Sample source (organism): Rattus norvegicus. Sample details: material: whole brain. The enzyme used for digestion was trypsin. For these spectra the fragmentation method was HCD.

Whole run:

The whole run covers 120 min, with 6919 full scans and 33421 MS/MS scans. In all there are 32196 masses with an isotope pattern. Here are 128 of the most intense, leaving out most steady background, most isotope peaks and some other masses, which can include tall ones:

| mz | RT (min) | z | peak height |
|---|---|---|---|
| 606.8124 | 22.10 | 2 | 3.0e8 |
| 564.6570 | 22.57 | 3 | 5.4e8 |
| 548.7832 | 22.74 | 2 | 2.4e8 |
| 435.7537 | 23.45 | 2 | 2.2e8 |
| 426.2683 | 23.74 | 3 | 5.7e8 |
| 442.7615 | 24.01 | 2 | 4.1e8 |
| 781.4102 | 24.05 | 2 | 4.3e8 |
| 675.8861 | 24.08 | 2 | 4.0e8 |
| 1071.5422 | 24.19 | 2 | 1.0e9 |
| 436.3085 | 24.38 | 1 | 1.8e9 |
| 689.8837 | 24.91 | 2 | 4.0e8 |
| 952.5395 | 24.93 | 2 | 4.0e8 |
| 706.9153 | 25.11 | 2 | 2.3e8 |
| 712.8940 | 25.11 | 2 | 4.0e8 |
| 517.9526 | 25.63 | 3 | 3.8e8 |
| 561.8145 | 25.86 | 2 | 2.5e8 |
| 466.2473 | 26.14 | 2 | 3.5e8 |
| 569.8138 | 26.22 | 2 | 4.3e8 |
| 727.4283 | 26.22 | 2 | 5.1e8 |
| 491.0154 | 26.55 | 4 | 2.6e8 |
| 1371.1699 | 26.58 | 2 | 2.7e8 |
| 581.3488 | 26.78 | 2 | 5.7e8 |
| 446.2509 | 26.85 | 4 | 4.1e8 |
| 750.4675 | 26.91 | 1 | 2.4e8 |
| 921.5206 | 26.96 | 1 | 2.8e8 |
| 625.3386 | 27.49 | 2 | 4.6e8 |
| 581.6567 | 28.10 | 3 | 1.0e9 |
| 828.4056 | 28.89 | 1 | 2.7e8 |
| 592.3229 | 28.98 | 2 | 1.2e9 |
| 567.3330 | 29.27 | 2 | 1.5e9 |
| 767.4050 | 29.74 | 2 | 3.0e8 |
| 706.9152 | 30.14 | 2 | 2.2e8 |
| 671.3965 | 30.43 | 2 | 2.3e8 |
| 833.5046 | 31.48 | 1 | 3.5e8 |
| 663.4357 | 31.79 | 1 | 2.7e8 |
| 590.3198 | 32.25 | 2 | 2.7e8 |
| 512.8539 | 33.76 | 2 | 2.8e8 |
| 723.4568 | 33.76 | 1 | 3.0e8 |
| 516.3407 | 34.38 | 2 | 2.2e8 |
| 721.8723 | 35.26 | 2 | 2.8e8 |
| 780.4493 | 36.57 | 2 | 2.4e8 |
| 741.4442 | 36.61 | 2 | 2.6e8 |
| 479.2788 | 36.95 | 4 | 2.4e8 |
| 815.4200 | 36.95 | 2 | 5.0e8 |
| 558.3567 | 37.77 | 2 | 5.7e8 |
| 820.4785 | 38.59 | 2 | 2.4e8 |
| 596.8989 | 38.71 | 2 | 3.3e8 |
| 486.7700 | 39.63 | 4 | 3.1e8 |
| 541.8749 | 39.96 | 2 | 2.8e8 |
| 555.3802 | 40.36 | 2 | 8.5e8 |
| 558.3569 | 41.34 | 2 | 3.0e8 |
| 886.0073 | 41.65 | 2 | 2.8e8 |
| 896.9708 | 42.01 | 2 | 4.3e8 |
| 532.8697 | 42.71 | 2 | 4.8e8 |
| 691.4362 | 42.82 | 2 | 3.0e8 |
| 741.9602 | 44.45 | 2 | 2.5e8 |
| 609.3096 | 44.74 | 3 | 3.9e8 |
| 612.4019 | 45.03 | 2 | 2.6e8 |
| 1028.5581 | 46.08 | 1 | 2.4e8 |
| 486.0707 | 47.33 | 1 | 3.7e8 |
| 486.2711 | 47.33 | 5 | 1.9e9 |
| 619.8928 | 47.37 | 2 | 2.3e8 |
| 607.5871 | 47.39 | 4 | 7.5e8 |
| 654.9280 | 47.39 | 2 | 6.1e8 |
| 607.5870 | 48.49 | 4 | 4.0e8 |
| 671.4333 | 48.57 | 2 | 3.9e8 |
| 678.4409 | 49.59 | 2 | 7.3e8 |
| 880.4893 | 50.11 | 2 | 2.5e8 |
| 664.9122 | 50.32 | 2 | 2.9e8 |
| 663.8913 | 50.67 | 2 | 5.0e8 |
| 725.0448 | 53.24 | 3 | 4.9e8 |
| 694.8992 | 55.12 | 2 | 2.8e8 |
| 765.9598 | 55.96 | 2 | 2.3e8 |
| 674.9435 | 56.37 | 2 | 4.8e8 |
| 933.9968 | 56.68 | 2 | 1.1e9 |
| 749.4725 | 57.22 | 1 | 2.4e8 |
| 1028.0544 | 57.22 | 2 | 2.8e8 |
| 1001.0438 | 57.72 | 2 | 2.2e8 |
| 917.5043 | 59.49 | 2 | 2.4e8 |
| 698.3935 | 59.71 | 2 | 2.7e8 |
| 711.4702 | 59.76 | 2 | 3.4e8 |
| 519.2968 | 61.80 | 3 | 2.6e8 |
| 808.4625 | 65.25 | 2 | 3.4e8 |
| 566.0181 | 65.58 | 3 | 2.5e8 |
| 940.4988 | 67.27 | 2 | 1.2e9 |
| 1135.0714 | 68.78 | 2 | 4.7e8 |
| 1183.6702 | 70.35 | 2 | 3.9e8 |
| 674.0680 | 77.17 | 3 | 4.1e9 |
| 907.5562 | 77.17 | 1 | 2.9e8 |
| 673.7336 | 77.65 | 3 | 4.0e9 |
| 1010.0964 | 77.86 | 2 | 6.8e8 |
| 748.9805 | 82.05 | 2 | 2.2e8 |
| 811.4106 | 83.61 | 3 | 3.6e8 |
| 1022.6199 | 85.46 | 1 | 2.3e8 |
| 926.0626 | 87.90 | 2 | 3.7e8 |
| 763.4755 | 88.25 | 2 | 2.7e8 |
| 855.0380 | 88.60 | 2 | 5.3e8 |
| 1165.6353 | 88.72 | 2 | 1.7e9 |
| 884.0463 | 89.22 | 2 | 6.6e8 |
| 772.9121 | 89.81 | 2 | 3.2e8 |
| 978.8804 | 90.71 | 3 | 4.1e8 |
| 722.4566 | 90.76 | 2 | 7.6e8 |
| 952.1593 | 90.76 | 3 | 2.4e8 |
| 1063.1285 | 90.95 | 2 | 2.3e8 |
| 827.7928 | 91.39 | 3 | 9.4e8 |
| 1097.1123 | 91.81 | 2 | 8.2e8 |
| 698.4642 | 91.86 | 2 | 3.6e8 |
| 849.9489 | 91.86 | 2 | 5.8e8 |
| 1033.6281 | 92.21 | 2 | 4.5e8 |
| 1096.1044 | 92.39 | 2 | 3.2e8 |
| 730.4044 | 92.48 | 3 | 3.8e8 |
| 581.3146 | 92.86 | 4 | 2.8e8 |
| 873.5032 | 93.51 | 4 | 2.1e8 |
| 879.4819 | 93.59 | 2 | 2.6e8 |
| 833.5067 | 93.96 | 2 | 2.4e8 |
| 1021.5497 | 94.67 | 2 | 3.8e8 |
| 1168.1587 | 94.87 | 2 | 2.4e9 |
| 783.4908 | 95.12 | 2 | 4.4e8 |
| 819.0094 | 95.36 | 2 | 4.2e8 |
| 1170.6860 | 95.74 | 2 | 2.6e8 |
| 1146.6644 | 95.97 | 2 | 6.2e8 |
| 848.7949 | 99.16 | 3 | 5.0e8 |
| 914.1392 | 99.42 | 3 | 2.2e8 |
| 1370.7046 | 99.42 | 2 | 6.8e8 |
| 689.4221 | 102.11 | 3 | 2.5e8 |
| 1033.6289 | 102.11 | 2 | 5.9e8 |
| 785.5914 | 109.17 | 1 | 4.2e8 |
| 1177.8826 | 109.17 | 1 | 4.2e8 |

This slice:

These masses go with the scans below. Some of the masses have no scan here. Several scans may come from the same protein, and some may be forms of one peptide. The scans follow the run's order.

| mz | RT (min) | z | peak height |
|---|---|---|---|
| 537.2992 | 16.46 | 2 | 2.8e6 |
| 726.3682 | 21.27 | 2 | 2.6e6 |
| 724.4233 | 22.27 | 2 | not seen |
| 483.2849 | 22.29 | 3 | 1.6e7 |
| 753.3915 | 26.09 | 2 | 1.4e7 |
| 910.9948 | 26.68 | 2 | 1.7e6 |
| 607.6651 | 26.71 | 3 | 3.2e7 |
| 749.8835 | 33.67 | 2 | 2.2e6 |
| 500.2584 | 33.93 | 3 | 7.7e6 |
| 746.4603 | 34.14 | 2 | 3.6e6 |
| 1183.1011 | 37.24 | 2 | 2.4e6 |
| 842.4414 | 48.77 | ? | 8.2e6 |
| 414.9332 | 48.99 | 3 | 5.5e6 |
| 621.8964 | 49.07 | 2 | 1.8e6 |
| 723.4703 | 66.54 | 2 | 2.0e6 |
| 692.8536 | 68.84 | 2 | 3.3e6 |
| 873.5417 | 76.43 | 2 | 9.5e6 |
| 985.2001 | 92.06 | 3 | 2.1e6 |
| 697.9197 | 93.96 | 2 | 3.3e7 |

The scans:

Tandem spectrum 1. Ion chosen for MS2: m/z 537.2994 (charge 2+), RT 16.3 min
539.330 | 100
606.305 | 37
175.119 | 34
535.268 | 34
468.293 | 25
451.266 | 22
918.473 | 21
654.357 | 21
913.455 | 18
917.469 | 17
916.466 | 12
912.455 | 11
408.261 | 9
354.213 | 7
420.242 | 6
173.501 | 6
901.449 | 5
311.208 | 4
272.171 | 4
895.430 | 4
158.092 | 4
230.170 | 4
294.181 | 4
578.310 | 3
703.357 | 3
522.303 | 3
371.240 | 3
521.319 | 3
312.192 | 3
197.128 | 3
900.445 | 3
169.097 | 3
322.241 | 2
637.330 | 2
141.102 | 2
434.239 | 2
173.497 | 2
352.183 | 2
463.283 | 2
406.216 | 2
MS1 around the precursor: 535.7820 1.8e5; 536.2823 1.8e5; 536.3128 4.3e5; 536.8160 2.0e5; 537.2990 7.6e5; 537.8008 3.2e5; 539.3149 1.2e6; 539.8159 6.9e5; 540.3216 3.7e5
Best hit: (+304.21)-DDAPPVR (99%)
Source protein: Eukaryotic translation initiation factor 4 gamma, 3 (Eif4g3, A0A8I6A378)
Peak assignments:
539.330 | 100 <y5>
606.305 | 37 <b3>
175.119 | 34 <y1>
535.268 | 34 <b2>
468.293 | 25 <y4>
451.266 | 22 <y4-NH3>
918.473 | 21 <?>
654.357 | 21 <y6>
913.455 | 18 <?>
917.469 | 17 <?>
916.466 | 12 <?>
912.455 | 11 <?>
408.261 | 9 <?>
354.213 | 7 <y3-NH3>
420.242 | 6 <b1>
173.501 | 6 <?>
901.449 | 5 <?>
311.208 | 4 <?>
272.171 | 4 <?>
895.430 | 4 <?>
158.092 | 4 <y1-NH3>
230.170 | 4 <?>
294.181 | 4 <int. PPV>
578.310 | 3 <a3>
703.357 | 3 <b4>
522.303 | 3 <y5-NH3>
371.240 | 3 <y3>
521.319 | 3 <?>
312.192 | 3 <?>
197.128 | 3 <int. PV>
900.445 | 3 <?>
169.097 | 3 <int. AP>
322.241 | 2 <?>
637.330 | 2 <y6-NH3>
141.102 | 2 <int. AP-CO>
434.239 | 2 <?>
173.497 | 2 <?>
352.183 | 2 <?>
463.283 | 2 <?>
406.216 | 2 <?>

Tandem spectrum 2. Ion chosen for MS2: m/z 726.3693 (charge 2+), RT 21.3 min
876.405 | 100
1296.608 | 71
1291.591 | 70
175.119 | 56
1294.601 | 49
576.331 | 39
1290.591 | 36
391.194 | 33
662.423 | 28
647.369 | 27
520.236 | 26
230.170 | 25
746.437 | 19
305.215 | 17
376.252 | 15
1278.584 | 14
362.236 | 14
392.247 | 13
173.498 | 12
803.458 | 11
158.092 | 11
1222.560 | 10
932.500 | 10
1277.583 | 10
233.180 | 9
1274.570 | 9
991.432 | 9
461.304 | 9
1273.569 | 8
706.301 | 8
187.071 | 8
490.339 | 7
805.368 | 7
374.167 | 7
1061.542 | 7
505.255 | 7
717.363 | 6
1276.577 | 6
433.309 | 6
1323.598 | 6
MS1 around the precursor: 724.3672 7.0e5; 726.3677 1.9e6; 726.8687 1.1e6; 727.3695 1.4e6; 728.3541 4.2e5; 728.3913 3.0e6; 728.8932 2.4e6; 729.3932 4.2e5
Best hit: (+304.21)-GVDAVGEESER (99%)
Source protein: 4-hydroxybenzoate polyprenyltransferase, mitochondrial (Coq2, Q499N4)
Peak assignments:
876.405 | 100 <y8>
1296.608 | 71 <?>
1291.591 | 70 <?>
175.119 | 56 <y1>
1294.601 | 49 <?>
576.331 | 39 <b3>
1290.591 | 36 <?>
391.194 | 33 <y3>
662.423 | 28 <?>
647.369 | 27 <b4>
520.236 | 26 <y4>
230.170 | 25 <?>
746.437 | 19 <b5>
305.215 | 17 <intact tag>
376.252 | 15 <?>
1278.584 | 14 <?>
362.236 | 14 <b1>
392.247 | 13 <?>
173.498 | 12 <?>
803.458 | 11 <b6>
158.092 | 11 <y1-NH3>
1222.560 | 10 <?>
932.500 | 10 <b7>
1277.583 | 10 <?>
233.180 | 9 <?>
1274.570 | 9 <?>
991.432 | 9 <y9>
461.304 | 9 <b2>
1273.569 | 8 <?>
706.301 | 8 <y6>
187.071 | 8 <int. DA>
490.339 | 7 <?>
805.368 | 7 <y7>
374.167 | 7 <y3-NH3>
1061.542 | 7 <b8>
505.255 | 7 <?>
717.363 | 6 <prec-H2O++>
1276.577 | 6 <?>
433.309 | 6 <a2>
1323.598 | 6 <?>

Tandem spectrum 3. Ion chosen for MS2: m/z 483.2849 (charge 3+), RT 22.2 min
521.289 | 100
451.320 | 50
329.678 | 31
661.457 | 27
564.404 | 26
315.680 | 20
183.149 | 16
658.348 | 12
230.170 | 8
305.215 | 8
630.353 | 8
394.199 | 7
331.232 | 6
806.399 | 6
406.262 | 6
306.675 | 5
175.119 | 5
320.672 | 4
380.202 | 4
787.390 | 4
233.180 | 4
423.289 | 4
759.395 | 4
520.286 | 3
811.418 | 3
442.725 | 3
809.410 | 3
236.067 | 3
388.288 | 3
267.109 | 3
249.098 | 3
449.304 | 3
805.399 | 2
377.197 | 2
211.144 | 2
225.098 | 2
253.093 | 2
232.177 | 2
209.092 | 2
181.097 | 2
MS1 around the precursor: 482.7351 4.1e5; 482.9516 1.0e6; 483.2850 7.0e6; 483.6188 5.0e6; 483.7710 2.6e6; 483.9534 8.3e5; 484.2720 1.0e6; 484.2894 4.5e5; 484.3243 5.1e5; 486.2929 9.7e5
Best hit: (+304.21)-TDHEPLK(+304.21) (99%)
Source protein: Cytoplasmic polyadenylation element binding protein 3 (Cpeb3, D4AD99)
Peak assignments:
521.289 | 100 <b2>
451.320 | 50 <y1>
329.678 | 31 <b3++>
661.457 | 27 <y3>
564.404 | 26 <y2>
315.680 | 20 <?>
183.149 | 16 <int. PL-CO>
658.348 | 12 <b3>
230.170 | 8 <?>
305.215 | 8 <intact tag>
630.353 | 8 <a3>
394.199 | 7 <b4++>
331.232 | 6 <y3++>
806.399 | 6 <?>
406.262 | 6 <b1>
306.675 | 5 <?>
175.119 | 5 <?>
320.672 | 4 <b3-H2O++>
380.202 | 4 <?>
787.390 | 4 <b4>
233.180 | 4 <?>
423.289 | 4 <?>
759.395 | 4 <a4>
520.286 | 3 <?>
811.418 | 3 <?>
442.725 | 3 <b5++>
809.410 | 3 <?>
236.067 | 3 <?>
388.288 | 3 <?>
267.109 | 3 <int. HE>
249.098 | 3 <int. HE-H2O>
449.304 | 3 <?>
805.399 | 2 <?>
377.197 | 2 <?>
211.144 | 2 <int. PL>
225.098 | 2 <int. DH-CO>
253.093 | 2 <int. DH>
232.177 | 2 <?>
209.092 | 2 <?>
181.097 | 2 <?>

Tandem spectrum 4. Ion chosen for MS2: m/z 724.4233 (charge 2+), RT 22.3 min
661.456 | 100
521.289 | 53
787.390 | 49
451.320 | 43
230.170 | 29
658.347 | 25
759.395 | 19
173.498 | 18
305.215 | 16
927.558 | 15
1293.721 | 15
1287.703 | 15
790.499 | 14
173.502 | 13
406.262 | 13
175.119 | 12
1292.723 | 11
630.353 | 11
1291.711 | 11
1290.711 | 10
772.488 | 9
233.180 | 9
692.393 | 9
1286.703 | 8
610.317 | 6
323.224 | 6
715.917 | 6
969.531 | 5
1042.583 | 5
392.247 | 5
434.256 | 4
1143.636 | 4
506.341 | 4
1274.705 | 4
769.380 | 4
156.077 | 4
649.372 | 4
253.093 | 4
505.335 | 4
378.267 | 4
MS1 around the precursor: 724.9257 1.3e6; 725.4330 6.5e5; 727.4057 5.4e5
Same neutral mass as scan 3, at another charge and at about the same time. Shared peaks include that scan's b1, b2, b3, b4, y1 and y3.
Best hit: (+304.21)-TDHEPLK(+304.21) (95%)
Source protein: Cytoplasmic polyadenylation element binding protein 3 (Cpeb3, D4AD99)
Peak assignments:
661.456 | 100 <y3>
521.289 | 53 <b2>
787.390 | 49 <b4>
451.320 | 43 <y1>
230.170 | 29 <?>
658.347 | 25 <b3>
759.395 | 19 <a4>
173.498 | 18 <?>
305.215 | 16 <intact tag>
927.558 | 15 <y5>
1293.721 | 15 <?>
1287.703 | 15 <?>
790.499 | 14 <y4>
173.502 | 13 <?>
406.262 | 13 <b1>
175.119 | 12 <?>
1292.723 | 11 <?>
630.353 | 11 <a3>
1291.711 | 11 <?>
1290.711 | 10 <?>
772.488 | 9 <y4-H2O>
233.180 | 9 <?>
692.393 | 9 <?>
1286.703 | 8 <?>
610.317 | 6 <?>
323.224 | 6 <?>
715.917 | 6 <prec-NH3++>
969.531 | 5 <?>
1042.583 | 5 <y6>
392.247 | 5 <?>
434.256 | 4 <?>
1143.636 | 4 <?>
506.341 | 4 <?>
1274.705 | 4 <?>
769.380 | 4 <b4-H2O>
156.077 | 4 <?>
649.372 | 4 <?>
253.093 | 4 <int. DH>
505.335 | 4 <?>
378.267 | 4 <a1>

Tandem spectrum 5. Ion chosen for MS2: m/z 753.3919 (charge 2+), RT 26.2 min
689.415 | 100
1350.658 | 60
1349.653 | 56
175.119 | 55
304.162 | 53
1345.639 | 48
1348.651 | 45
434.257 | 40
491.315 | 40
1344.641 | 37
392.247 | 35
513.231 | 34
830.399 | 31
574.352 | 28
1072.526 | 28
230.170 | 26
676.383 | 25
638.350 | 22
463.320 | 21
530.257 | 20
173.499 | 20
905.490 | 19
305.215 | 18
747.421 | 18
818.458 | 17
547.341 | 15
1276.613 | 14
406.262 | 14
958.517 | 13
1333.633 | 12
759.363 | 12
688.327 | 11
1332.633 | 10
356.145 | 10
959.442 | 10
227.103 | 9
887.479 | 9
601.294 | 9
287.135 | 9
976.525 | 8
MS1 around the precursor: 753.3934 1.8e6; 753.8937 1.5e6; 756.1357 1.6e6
Best hit: (+304.21)-ELEAASAPEER (99%)
Source protein: Eukaryotic translation initiation factor 4 gamma, 3 (Eif4g3, A0A8I6A378)
Peak assignments:
689.415 | 100 <?>
1350.658 | 60 <?>
1349.653 | 56 <?>
175.119 | 55 <y1>
304.162 | 53 <y2>
1345.639 | 48 <?>
1348.651 | 45 <?>
434.257 | 40 <b1>
491.315 | 40 <?>
1344.641 | 37 <?>
392.247 | 35 <?>
513.231 | 34 <y4-NH3>
830.399 | 31 <y8>
574.352 | 28 <?>
1072.526 | 28 <y10>
230.170 | 26 <?>
676.383 | 25 <b3>
638.350 | 22 <?>
463.320 | 21 <?>
530.257 | 20 <y4>
173.499 | 20 <?>
905.490 | 19 <b6>
305.215 | 18 <intact tag>
747.421 | 18 <b4>
818.458 | 17 <b5>
547.341 | 15 <b2>
1276.613 | 14 <?>
406.262 | 14 <a1>
958.517 | 13 <b7-H2O>
1333.633 | 12 <?>
759.363 | 12 <y7>
688.327 | 11 <y6>
1332.633 | 10 <?>
356.145 | 10 <int. PEE>
959.442 | 10 <y9>
227.103 | 9 <int. PE>
887.479 | 9 <b6-H2O>
601.294 | 9 <y5>
287.135 | 9 <y2-NH3>
976.525 | 8 <b7>

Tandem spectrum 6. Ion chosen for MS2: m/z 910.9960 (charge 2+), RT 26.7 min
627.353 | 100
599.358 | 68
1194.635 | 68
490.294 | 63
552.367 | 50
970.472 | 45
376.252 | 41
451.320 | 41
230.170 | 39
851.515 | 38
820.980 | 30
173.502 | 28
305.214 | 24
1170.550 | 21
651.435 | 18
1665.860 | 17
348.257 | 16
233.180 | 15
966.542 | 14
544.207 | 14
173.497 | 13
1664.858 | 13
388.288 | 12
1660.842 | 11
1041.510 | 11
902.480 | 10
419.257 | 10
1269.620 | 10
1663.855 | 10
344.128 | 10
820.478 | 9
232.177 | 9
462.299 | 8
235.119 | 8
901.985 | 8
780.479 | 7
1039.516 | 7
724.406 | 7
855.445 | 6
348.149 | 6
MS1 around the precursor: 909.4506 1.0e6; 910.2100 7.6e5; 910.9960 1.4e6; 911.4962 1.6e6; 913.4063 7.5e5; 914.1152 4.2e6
Best hit: (+304.21)-ANHPMDAEVTK(+304.21) (99%)
Source protein: AP-2 complex subunit alpha (Ap2a1, A6JAU3)
Peak assignments:
627.353 | 100 <b3>
599.358 | 68 <a3>
1194.635 | 68 <y8>
490.294 | 63 <b2>
552.367 | 50 <y2>
970.472 | 45 <b6>
376.252 | 41 <b1>
451.320 | 41 <y1>
230.170 | 39 <?>
851.515 | 38 <y5>
820.980 | 30 <?>
173.502 | 28 <?>
305.214 | 24 <intact tag>
1170.550 | 21 <b8>
651.435 | 18 <y3>
1665.860 | 17 <?>
348.257 | 16 <a1>
233.180 | 15 <?>
966.542 | 14 <y6>
544.207 | 14 <int. PMDAE>
173.497 | 13 <?>
1664.858 | 13 <?>
388.288 | 12 <?>
1660.842 | 11 <?>
1041.510 | 11 <b7>
902.480 | 10 <prec-NH3++>
419.257 | 10 <?>
1269.620 | 10 <b9>
1663.855 | 10 <?>
344.128 | 10 <int. PMD>
820.478 | 9 <?>
232.177 | 9 <?>
462.299 | 8 <a2>
235.119 | 8 <int. HP>
901.985 | 8 <prec-H2O++>
780.479 | 7 <y4>
1039.516 | 7 <?>
724.406 | 7 <b4>
855.445 | 6 <b5>
348.149 | 6 <?>

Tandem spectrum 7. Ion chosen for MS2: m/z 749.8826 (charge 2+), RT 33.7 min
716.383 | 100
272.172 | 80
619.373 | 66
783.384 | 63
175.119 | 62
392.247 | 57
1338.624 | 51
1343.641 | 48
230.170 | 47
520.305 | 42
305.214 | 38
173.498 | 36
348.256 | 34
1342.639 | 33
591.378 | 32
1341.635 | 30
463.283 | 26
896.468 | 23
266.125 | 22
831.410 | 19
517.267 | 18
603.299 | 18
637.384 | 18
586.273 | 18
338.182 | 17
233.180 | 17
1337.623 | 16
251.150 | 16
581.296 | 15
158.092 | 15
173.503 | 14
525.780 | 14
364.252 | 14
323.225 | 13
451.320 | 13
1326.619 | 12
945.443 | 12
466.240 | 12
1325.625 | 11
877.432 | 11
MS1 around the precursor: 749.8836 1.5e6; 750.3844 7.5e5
Best hit: (+304.21)-SFEDIHQYR (99%)
Source protein: GTPase HRas (Hras, P20171)
Peak assignments:
716.383 | 100 <y5>
272.172 | 80 <?>
619.373 | 66 <?>
783.384 | 63 <b4>
175.119 | 62 <y1>
392.247 | 57 <b1>
1338.624 | 51 <?>
1343.641 | 48 <?>
230.170 | 47 <?>
520.305 | 42 <?>
305.214 | 38 <intact tag>
173.498 | 36 <?>
348.256 | 34 <?>
1342.639 | 33 <?>
591.378 | 32 <?>
1341.635 | 30 <?>
463.283 | 26 <?>
896.468 | 23 <b5>
266.125 | 22 <?>
831.410 | 19 <y6>
517.267 | 18 <b6++>
603.299 | 18 <y4>
637.384 | 18 <?>
586.273 | 18 <y4-NH3>
338.182 | 17 <y2>
233.180 | 17 <?>
1337.623 | 16 <?>
251.150 | 16 <?>
581.296 | 15 <b7++>
158.092 | 15 <y1-NH3>
173.503 | 14 <?>
525.780 | 14 <?>
364.252 | 14 <a1>
323.225 | 13 <?>
451.320 | 13 <?>
1326.619 | 12 <?>
945.443 | 12 <?>
466.240 | 12 <y3>
1325.625 | 11 <?>
877.432 | 11 <?>

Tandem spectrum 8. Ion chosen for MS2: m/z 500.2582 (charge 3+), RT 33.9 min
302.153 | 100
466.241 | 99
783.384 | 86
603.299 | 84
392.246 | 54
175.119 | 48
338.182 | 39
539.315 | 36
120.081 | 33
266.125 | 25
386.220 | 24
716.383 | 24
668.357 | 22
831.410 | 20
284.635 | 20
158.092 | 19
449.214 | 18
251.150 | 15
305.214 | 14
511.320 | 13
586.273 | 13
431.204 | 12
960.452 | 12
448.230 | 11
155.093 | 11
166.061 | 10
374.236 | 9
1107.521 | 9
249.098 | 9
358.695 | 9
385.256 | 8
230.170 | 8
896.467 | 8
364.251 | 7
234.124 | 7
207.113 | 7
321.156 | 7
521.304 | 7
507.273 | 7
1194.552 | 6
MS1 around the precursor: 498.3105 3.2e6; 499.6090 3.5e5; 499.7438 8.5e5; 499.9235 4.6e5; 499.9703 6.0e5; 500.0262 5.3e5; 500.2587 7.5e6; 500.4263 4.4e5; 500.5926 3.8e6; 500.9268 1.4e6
The same neutral mass as scan 7, in a different charge state and at about the same time. Recurring here: that scan's b4, b5, y1, y2, y3, y4, y5 and y6.
Best hit: (+304.21)-SFEDIHQYR (99%)
Source protein: GTPase HRas (Hras, P20171)
Peak assignments:
302.153 | 100 <y4++>
466.241 | 99 <y3>
783.384 | 86 <b4>
603.299 | 84 <y4>
392.246 | 54 <b1>
175.119 | 48 <y1>
338.182 | 39 <y2>
539.315 | 36 <b2>
120.081 | 33 <imm. F>
266.125 | 25 <int. HQ>
386.220 | 24 <?>
716.383 | 24 <y5>
668.357 | 22 <b3>
831.410 | 20 <y6>
284.635 | 20 <?>
158.092 | 19 <y1-NH3>
449.214 | 18 <y3-NH3>
251.150 | 15 <int. IH>
305.214 | 14 <intact tag>
511.320 | 13 <a2>
586.273 | 13 <y4-NH3>
431.204 | 12 <?>
960.452 | 12 <y7>
448.230 | 11 <y3-H2O>
155.093 | 11 <?>
166.061 | 10 <?>
374.236 | 9 <?>
1107.521 | 9 <y8>
249.098 | 9 <?>
358.695 | 9 <y5++>
385.256 | 8 <?>
230.170 | 8 <?>
896.467 | 8 <b5>
364.251 | 7 <a1>
234.124 | 7 <?>
207.113 | 7 <?>
321.156 | 7 <y2-NH3>
521.304 | 7 <b2-H2O>
507.273 | 7 <?>
1194.552 | 6 <?>

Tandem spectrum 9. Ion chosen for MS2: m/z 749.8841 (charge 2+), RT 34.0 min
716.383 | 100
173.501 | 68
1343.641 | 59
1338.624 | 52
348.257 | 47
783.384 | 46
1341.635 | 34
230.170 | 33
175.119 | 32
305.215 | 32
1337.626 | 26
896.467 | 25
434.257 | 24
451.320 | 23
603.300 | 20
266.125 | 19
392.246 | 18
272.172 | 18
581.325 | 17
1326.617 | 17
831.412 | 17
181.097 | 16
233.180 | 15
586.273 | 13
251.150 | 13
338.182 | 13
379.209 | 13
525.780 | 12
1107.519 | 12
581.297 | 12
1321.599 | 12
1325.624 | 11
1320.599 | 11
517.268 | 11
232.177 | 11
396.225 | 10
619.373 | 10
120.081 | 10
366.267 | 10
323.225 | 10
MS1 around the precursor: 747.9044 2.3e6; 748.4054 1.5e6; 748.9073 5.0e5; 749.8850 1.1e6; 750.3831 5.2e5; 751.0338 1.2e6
Same neutral mass as scan 8, at another charge and at about the same time. Recurring here: scan 8's b4, b5, y1, y2, y4, y5, y6 and y8.
Best hit: (+304.21)-SFEDIHQYR (99%)
Source protein: GTPase HRas (Hras, P20171)
Peak assignments:
716.383 | 100 <y5>
173.501 | 68 <?>
1343.641 | 59 <?>
1338.624 | 52 <?>
348.257 | 47 <?>
783.384 | 46 <b4>
1341.635 | 34 <?>
230.170 | 33 <?>
175.119 | 32 <y1>
305.215 | 32 <intact tag>
1337.626 | 26 <?>
896.467 | 25 <b5>
434.257 | 24 <?>
451.320 | 23 <?>
603.300 | 20 <y4>
266.125 | 19 <?>
392.246 | 18 <b1>
272.172 | 18 <?>
581.325 | 17 <?>
1326.617 | 17 <?>
831.412 | 17 <y6>
181.097 | 16 <?>
233.180 | 15 <?>
586.273 | 13 <y4-NH3>
251.150 | 13 <?>
338.182 | 13 <y2>
379.209 | 13 <int. IHQ>
525.780 | 12 <?>
1107.519 | 12 <y8>
581.297 | 12 <b7++>
1321.599 | 12 <?>
1325.624 | 11 <?>
1320.599 | 11 <?>
517.268 | 11 <b6++>
232.177 | 11 <?>
396.225 | 10 <?>
619.373 | 10 <?>
120.081 | 10 <imm. F>
366.267 | 10 <?>
323.225 | 10 <?>

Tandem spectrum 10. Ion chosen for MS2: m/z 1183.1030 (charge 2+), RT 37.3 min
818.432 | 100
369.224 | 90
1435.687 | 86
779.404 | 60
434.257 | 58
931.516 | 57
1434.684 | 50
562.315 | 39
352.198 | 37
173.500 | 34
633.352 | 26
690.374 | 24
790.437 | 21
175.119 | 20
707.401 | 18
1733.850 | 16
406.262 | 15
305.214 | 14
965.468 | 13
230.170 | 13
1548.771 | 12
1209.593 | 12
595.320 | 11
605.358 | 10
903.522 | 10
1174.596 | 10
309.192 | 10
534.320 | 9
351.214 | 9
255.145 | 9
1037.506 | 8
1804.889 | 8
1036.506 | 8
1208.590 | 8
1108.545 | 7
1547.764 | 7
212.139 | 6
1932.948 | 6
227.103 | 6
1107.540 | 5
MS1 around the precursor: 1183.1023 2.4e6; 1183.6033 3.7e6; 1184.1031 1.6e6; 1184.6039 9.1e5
Best hit: (+304.21)-EQAGQIPETAAGEPSPEPPR (99%)
Source protein: Eukaryotic translation initiation factor 4 gamma, 3 (Eif4g3, A0A8I6A378)
Peak assignments:
818.432 | 100 <b5>
369.224 | 90 <y3>
1435.687 | 86 <y14 isotope>
779.404 | 60 <y7>
434.257 | 58 <b1>
931.516 | 57 <b6>
1434.684 | 50 <y14>
562.315 | 39 <b2>
352.198 | 37 <y3-NH3>
173.500 | 34 <?>
633.352 | 26 <b3>
690.374 | 24 <b4>
790.437 | 21 <a5>
175.119 | 20 <y1>
707.401 | 18 <?>
1733.850 | 16 <?>
406.262 | 15 <a1>
305.214 | 14 <intact tag>
965.468 | 13 <y9>
230.170 | 13 <?>
1548.771 | 12 <y15 isotope>
1209.593 | 12 <?>
595.320 | 11 <y5>
605.358 | 10 <a3>
903.522 | 10 <a6>
1174.596 | 10 <prec-NH3++>
309.192 | 10 <?>
534.320 | 9 <a2>
351.214 | 9 <y3-H2O>
255.145 | 9 <y2-NH3>
1037.506 | 8 <y10 isotope>
1804.889 | 8 <?>
1036.506 | 8 <y10>
1208.590 | 8 <y12>
1108.545 | 7 <y11 isotope>
1547.764 | 7 <y15>
212.139 | 6 <?>
1932.948 | 6 <?>
227.103 | 6 <int. PE>
1107.540 | 5 <y11>

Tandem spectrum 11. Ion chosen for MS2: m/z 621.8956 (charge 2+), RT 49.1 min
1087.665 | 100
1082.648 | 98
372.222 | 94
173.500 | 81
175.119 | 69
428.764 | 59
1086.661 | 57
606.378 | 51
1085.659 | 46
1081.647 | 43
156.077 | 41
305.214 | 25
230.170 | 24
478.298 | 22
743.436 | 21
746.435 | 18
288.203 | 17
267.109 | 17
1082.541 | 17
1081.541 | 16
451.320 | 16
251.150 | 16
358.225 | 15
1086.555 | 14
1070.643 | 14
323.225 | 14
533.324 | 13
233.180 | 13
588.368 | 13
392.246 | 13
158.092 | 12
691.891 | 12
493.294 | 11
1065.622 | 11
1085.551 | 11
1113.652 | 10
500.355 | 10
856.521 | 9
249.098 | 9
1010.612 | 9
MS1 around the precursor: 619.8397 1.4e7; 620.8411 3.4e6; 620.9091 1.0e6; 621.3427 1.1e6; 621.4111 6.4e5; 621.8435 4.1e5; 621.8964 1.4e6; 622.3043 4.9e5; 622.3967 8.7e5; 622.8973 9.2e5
Best hit: (+304.21)-STLHLVLR (99%)
Source protein: Ubiquitin-ribosomal protein eL40 fusion protein (Uba52, P62986) (or a close relative)
Peak assignments:
1087.665 | 100 <?>
1082.648 | 98 <?>
372.222 | 94 <b4++>
173.500 | 81 <?>
175.119 | 69 <y1>
428.764 | 59 <b5++>
1086.661 | 57 <?>
606.378 | 51 <b3>
1085.659 | 46 <?>
1081.647 | 43 <?>
156.077 | 41 <?>
305.214 | 25 <intact tag>
230.170 | 24 <?>
478.298 | 22 <b6++>
743.436 | 21 <b4>
746.435 | 18 <?>
288.203 | 17 <y2>
267.109 | 17 <?>
1082.541 | 17 <?>
1081.541 | 16 <?>
451.320 | 16 <?>
251.150 | 16 <?>
358.225 | 15 <?>
1086.555 | 14 <?>
1070.643 | 14 <?>
323.225 | 14 <?>
533.324 | 13 <?>
233.180 | 13 <?>
588.368 | 13 <b3-H2O>
392.246 | 13 <b1>
158.092 | 12 <y1-NH3>
691.891 | 12 <?>
493.294 | 11 <b2>
1065.622 | 11 <?>
1085.551 | 11 <?>
1113.652 | 10 <?>
500.355 | 10 <y4>
856.521 | 9 <b5>
249.098 | 9 <?>
1010.612 | 9 <?>

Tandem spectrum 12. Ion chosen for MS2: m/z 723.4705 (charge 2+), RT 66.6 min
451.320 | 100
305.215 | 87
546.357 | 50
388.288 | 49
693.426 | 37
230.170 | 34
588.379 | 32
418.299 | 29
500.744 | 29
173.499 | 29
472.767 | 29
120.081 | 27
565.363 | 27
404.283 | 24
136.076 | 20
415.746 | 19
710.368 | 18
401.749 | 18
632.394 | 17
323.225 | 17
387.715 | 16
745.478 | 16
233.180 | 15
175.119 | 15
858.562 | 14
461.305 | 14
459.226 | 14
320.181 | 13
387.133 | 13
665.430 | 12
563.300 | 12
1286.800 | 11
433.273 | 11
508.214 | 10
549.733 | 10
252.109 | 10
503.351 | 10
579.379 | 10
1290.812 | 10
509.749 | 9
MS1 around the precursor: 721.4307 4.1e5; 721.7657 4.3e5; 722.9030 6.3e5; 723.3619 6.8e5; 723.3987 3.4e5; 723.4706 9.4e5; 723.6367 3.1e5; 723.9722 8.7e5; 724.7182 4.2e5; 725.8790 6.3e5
Best hit: (+304.21)-VVELLHK(+304.21) (60%); or (+304.21)-VVEILHK(+304.21) (40%)
Source protein: Ankyrin 1 (Ank1, A0A8I5ZJ94)
Peak assignments for the first candidate:
451.320 | 100 <y1>
305.215 | 87 <intact tag>
546.357 | 50 <?>
388.288 | 49 <?>
693.426 | 37 <?>
230.170 | 34 <?>
588.379 | 32 <y2>
418.299 | 29 <?>
500.744 | 29 <?>
173.499 | 29 <?>
472.767 | 29 <?>
120.081 | 27 <?>
565.363 | 27 <?>
404.283 | 24 <b1>
136.076 | 20 <?>
415.746 | 19 <?>
710.368 | 18 <?>
401.749 | 18 <?>
632.394 | 17 <b3>
323.225 | 17 <?>
387.715 | 16 <?>
745.478 | 16 <b4>
233.180 | 15 <?>
175.119 | 15 <?>
858.562 | 14 <b5>
461.305 | 14 <?>
459.226 | 14 <?>
320.181 | 13 <?>
387.133 | 13 <?>
665.430 | 12 <?>
563.300 | 12 <?>
1286.800 | 11 <?>
433.273 | 11 <?>
508.214 | 10 <?>
549.733 | 10 <?>
252.109 | 10 <?>
503.351 | 10 <b2>
579.379 | 10 <?>
1290.812 | 10 <?>
509.749 | 9 <?>

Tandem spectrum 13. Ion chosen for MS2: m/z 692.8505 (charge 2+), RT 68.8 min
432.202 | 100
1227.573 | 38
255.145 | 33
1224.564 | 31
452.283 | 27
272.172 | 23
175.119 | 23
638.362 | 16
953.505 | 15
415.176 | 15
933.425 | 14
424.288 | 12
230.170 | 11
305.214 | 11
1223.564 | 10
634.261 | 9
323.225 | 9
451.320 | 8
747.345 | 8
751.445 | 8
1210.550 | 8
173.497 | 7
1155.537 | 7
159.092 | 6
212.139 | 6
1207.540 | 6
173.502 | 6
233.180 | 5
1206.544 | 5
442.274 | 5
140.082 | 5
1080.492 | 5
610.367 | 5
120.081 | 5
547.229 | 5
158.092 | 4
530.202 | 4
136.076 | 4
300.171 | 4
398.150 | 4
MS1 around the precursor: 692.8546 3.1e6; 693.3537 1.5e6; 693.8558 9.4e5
Best hit: (+304.21)-FWLSDC(+57.02)PR (99%)
Source protein: Ankyrin 1 (Ank1, A0A8I5ZJ94)
Peak assignments:
432.202 | 100 <y3>
1227.573 | 38 <?>
255.145 | 33 <y2-NH3>
1224.564 | 31 <?>
452.283 | 27 <b1>
272.172 | 23 <y2>
175.119 | 23 <y1>
638.362 | 16 <b2>
953.505 | 15 <b5>
415.176 | 15 <y3-NH3>
933.425 | 14 <y7>
424.288 | 12 <a1>
230.170 | 11 <?>
305.214 | 11 <intact tag>
1223.564 | 10 <?>
634.261 | 9 <y5>
323.225 | 9 <?>
451.320 | 8 <?>
747.345 | 8 <y6>
751.445 | 8 <b3>
1210.550 | 8 <?>
173.497 | 7 <?>
1155.537 | 7 <?>
159.092 | 6 <imm. W>
212.139 | 6 <?>
1207.540 | 6 <?>
173.502 | 6 <?>
233.180 | 5 <?>
1206.544 | 5 <?>
442.274 | 5 <?>
140.082 | 5 <?>
1080.492 | 5 <?>
610.367 | 5 <a2>
120.081 | 5 <imm. F>
547.229 | 5 <y4>
158.092 | 4 <y1-NH3>
530.202 | 4 <y4-NH3>
136.076 | 4 <?>
300.171 | 4 <int. WL>
398.150 | 4 <?>

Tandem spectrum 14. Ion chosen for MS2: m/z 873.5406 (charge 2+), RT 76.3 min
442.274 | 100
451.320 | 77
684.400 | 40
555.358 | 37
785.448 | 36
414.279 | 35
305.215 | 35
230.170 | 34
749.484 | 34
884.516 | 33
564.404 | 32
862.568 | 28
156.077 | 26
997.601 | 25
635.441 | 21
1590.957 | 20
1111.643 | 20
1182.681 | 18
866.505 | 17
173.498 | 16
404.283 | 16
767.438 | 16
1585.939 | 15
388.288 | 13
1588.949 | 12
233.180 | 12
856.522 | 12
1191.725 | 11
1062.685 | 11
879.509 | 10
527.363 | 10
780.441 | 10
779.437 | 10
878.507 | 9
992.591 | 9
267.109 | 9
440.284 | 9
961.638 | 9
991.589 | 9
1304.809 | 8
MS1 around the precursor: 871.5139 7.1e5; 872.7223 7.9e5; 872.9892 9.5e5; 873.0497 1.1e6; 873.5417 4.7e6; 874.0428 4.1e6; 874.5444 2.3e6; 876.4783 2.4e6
Best hit: (+304.21)-EMK(+304.21)NAIK(+304.21) (30%); or (+304.21)-EMK(+304.21)NALK(+304.21) (30%)
Source protein: Olfactory receptor (Or4p7, A0ABK0LXR2), if the peptide is right
Peak assignments for the first candidate:
442.274 | 100 <?>
451.320 | 77 <y1>
684.400 | 40 <?>
555.358 | 37 <?>
785.448 | 36 <?>
414.279 | 35 <?>
305.215 | 35 <intact tag>
230.170 | 34 <?>
749.484 | 34 <y4>
884.516 | 33 <?>
564.404 | 32 <y2>
862.568 | 28 <?>
156.077 | 26 <?>
997.601 | 25 <b3>
635.441 | 21 <y3>
1590.957 | 20 <?>
1111.643 | 20 <b4>
1182.681 | 18 <b5>
866.505 | 17 <?>
173.498 | 16 <?>
404.283 | 16 <?>
767.438 | 16 <?>
1585.939 | 15 <?>
388.288 | 13 <?>
1588.949 | 12 <?>
233.180 | 12 <?>
856.522 | 12 <?>
1191.725 | 11 <?>
1062.685 | 11 <?>
879.509 | 10 <?>
527.363 | 10 <?>
780.441 | 10 <?>
779.437 | 10 <?>
878.507 | 9 <?>
992.591 | 9 <?>
267.109 | 9 <?>
440.284 | 9 <?>
961.638 | 9 <?>
991.589 | 9 <?>
1304.809 | 8 <?>

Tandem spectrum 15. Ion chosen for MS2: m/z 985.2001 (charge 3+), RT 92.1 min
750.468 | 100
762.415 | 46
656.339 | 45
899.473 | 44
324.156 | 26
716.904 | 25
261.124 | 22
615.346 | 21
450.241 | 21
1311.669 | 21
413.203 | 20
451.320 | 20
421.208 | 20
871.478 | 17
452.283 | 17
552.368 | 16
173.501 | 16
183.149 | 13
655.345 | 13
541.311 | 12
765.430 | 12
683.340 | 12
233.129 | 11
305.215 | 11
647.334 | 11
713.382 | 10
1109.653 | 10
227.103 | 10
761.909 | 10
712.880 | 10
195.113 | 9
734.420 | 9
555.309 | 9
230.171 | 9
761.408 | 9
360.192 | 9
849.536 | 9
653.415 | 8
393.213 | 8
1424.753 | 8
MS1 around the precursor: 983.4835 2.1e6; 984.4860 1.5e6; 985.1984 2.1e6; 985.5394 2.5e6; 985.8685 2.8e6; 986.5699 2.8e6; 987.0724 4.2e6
Best hit: (+304.21)-FYFHPISDLPPPEPYVPTTK(+304.21) (99%)
Source protein: WAS/WASL-interacting protein family member 1 (Wipf1, Q6IN36)
Peak assignments:
750.468 | 100 <y4>
762.415 | 46 <b3>
656.339 | 45 <b8++>
899.473 | 44 <b4>
324.156 | 26 <int. PPE>
716.904 | 25 <y10++>
261.124 | 22 <int. PY>
615.346 | 21 <b2>
450.241 | 21 <b4++>
1311.669 | 21 <b8>
413.203 | 20 <int. PISD>
451.320 | 20 <y1>
421.208 | 20 <int. PPPE>
871.478 | 17 <a4>
452.283 | 17 <b1>
552.368 | 16 <y2>
173.501 | 16 <?>
183.149 | 13 <?>
655.345 | 13 <?>
541.311 | 12 <?>
765.430 | 12 <y11++>
683.340 | 12 <int. PPEPYV>
233.129 | 11 <int. PY-CO>
305.215 | 11 <intact tag>
647.334 | 11 <b8-H2O++>
713.382 | 10 <b9++ isotope>
1109.653 | 10 <y7>
227.103 | 10 <int. PE>
761.909 | 10 <b10++ isotope>
712.880 | 10 <b9++>
195.113 | 9 <int. PP>
734.420 | 9 <a3>
555.309 | 9 <b6++>
230.171 | 9 <?>
761.408 | 9 <b10++>
360.192 | 9 <int. PYV>
849.536 | 9 <y5>
653.415 | 8 <y3>
393.213 | 8 <?>
1424.753 | 8 <b9>

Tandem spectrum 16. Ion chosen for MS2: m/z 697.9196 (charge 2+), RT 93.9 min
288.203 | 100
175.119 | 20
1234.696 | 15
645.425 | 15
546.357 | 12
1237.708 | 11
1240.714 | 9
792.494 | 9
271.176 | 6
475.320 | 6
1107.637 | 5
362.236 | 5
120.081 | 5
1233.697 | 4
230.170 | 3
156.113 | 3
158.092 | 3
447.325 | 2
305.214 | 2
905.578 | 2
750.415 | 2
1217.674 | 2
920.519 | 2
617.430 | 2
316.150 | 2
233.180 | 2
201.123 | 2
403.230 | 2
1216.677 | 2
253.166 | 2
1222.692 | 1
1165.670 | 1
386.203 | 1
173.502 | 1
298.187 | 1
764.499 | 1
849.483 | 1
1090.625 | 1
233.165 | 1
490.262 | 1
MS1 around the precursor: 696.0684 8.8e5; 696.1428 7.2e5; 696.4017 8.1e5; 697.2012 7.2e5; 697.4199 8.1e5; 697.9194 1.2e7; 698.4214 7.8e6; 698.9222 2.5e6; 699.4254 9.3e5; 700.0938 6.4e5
Best hit: (+304.21)-GLAVFISDIR (99%)
Source protein: AP-2 complex subunit alpha (Ap2a1, A6JAU3)
Peak assignments:
288.203 | 100 <y2>
175.119 | 20 <y1>
1234.696 | 15 <?>
645.425 | 15 <b4>
546.357 | 12 <b3>
1237.708 | 11 <?>
1240.714 | 9 <?>
792.494 | 9 <b5>
271.176 | 6 <y2-NH3>
475.320 | 6 <b2>
1107.637 | 5 <b8>
362.236 | 5 <b1>
120.081 | 5 <imm. F>
1233.697 | 4 <?>
230.170 | 3 <?>
156.113 | 3 <?>
158.092 | 3 <y1-NH3>
447.325 | 2 <a2>
305.214 | 2 <intact tag>
905.578 | 2 <b6>
750.415 | 2 <y6>
1217.674 | 2 <?>
920.519 | 2 <y8>
617.430 | 2 <a4>
316.150 | 2 <int. ISD>
233.180 | 2 <?>
201.123 | 2 <int. IS>
403.230 | 2 <y3>
1216.677 | 2 <?>
253.166 | 2 <?>
1222.692 | 1 <?>
1165.670 | 1 <?>
386.203 | 1 <y3-NH3>
173.502 | 1 <?>
298.187 | 1 <?>
764.499 | 1 <a5>
849.483 | 1 <y7>
1090.625 | 1 <?>
233.165 | 1 <?>
490.262 | 1 <y4>

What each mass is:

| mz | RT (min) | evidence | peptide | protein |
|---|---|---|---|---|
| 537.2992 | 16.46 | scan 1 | (+304.21)-DDAPPVR | Eif4g3 |
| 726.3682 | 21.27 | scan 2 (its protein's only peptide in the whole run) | (+304.21)-GVDAVGEESER | Coq2 (rests on one peptide) |
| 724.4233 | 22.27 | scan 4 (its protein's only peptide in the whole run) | (+304.21)-TDHEPLK(+304.21) | Cpeb3 (rests on one peptide) |
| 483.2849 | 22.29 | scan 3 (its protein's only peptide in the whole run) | (+304.21)-TDHEPLK(+304.21) | Cpeb3 (rests on one peptide) |
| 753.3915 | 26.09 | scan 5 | (+304.21)-ELEAASAPEER | Eif4g3 |
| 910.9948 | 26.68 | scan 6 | (+304.21)-ANHPMDAEVTK(+304.21) | Ap2a1 |
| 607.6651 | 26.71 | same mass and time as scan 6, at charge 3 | (+304.21)-ANHPMDAEVTK(+304.21) | Ap2a1 |
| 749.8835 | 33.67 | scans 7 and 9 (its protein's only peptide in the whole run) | (+304.21)-SFEDIHQYR | Hras (rests on one peptide) |
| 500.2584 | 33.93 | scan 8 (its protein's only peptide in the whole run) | (+304.21)-SFEDIHQYR | Hras (rests on one peptide) |
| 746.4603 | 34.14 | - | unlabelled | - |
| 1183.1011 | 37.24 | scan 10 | (+304.21)-EQAGQIPETAAGEPSPEPPR | Eif4g3 |
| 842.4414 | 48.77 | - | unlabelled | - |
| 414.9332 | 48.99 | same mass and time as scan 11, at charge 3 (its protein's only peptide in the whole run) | (+304.21)-STLHLVLR | Uba52 (or a close relative) (rests on one peptide) |
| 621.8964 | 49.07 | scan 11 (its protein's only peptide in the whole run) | (+304.21)-STLHLVLR | Uba52 (or a close relative) (rests on one peptide) |
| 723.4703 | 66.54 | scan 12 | (+304.21)-VVELLHK(+304.21) (I or L uncertain) | Ank1 |
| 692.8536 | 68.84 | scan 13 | (+304.21)-FWLSDC(+57.02)PR | Ank1 |
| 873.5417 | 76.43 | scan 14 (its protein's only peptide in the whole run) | (+304.21)-EMK(+304.21)NAIK(+304.21) (only a guess) | Or4p7, if the peptide is right (rests on one peptide) |
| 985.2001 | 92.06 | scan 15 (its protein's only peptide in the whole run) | (+304.21)-FYFHPISDLPPPEPYVPTTK(+304.21) | Wipf1 (rests on one peptide) |
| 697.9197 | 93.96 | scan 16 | (+304.21)-GLAVFISDIR | Ap2a1 |

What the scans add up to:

- Scans 1, 5 and 10: 3 peptides of Eukaryotic translation initiation factor 4 gamma, 3 (Eif4g3, A0A8I6A378). These scans cover residues 436-455, 497-503 and 1046-1056 of its 1769 residues.
- Scans 6 and 16: 2 peptides of AP-2 complex subunit alpha (Ap2a1, A6JAU3). These scans cover residues 12-21 and 895-905 of its 977 residues.
- Scans 12 and 13: 2 peptides of Ankyrin 1 (Ank1, A0A8I5ZJ94). These scans cover residues 94-100 and 1252-1259 of its 1908 residues.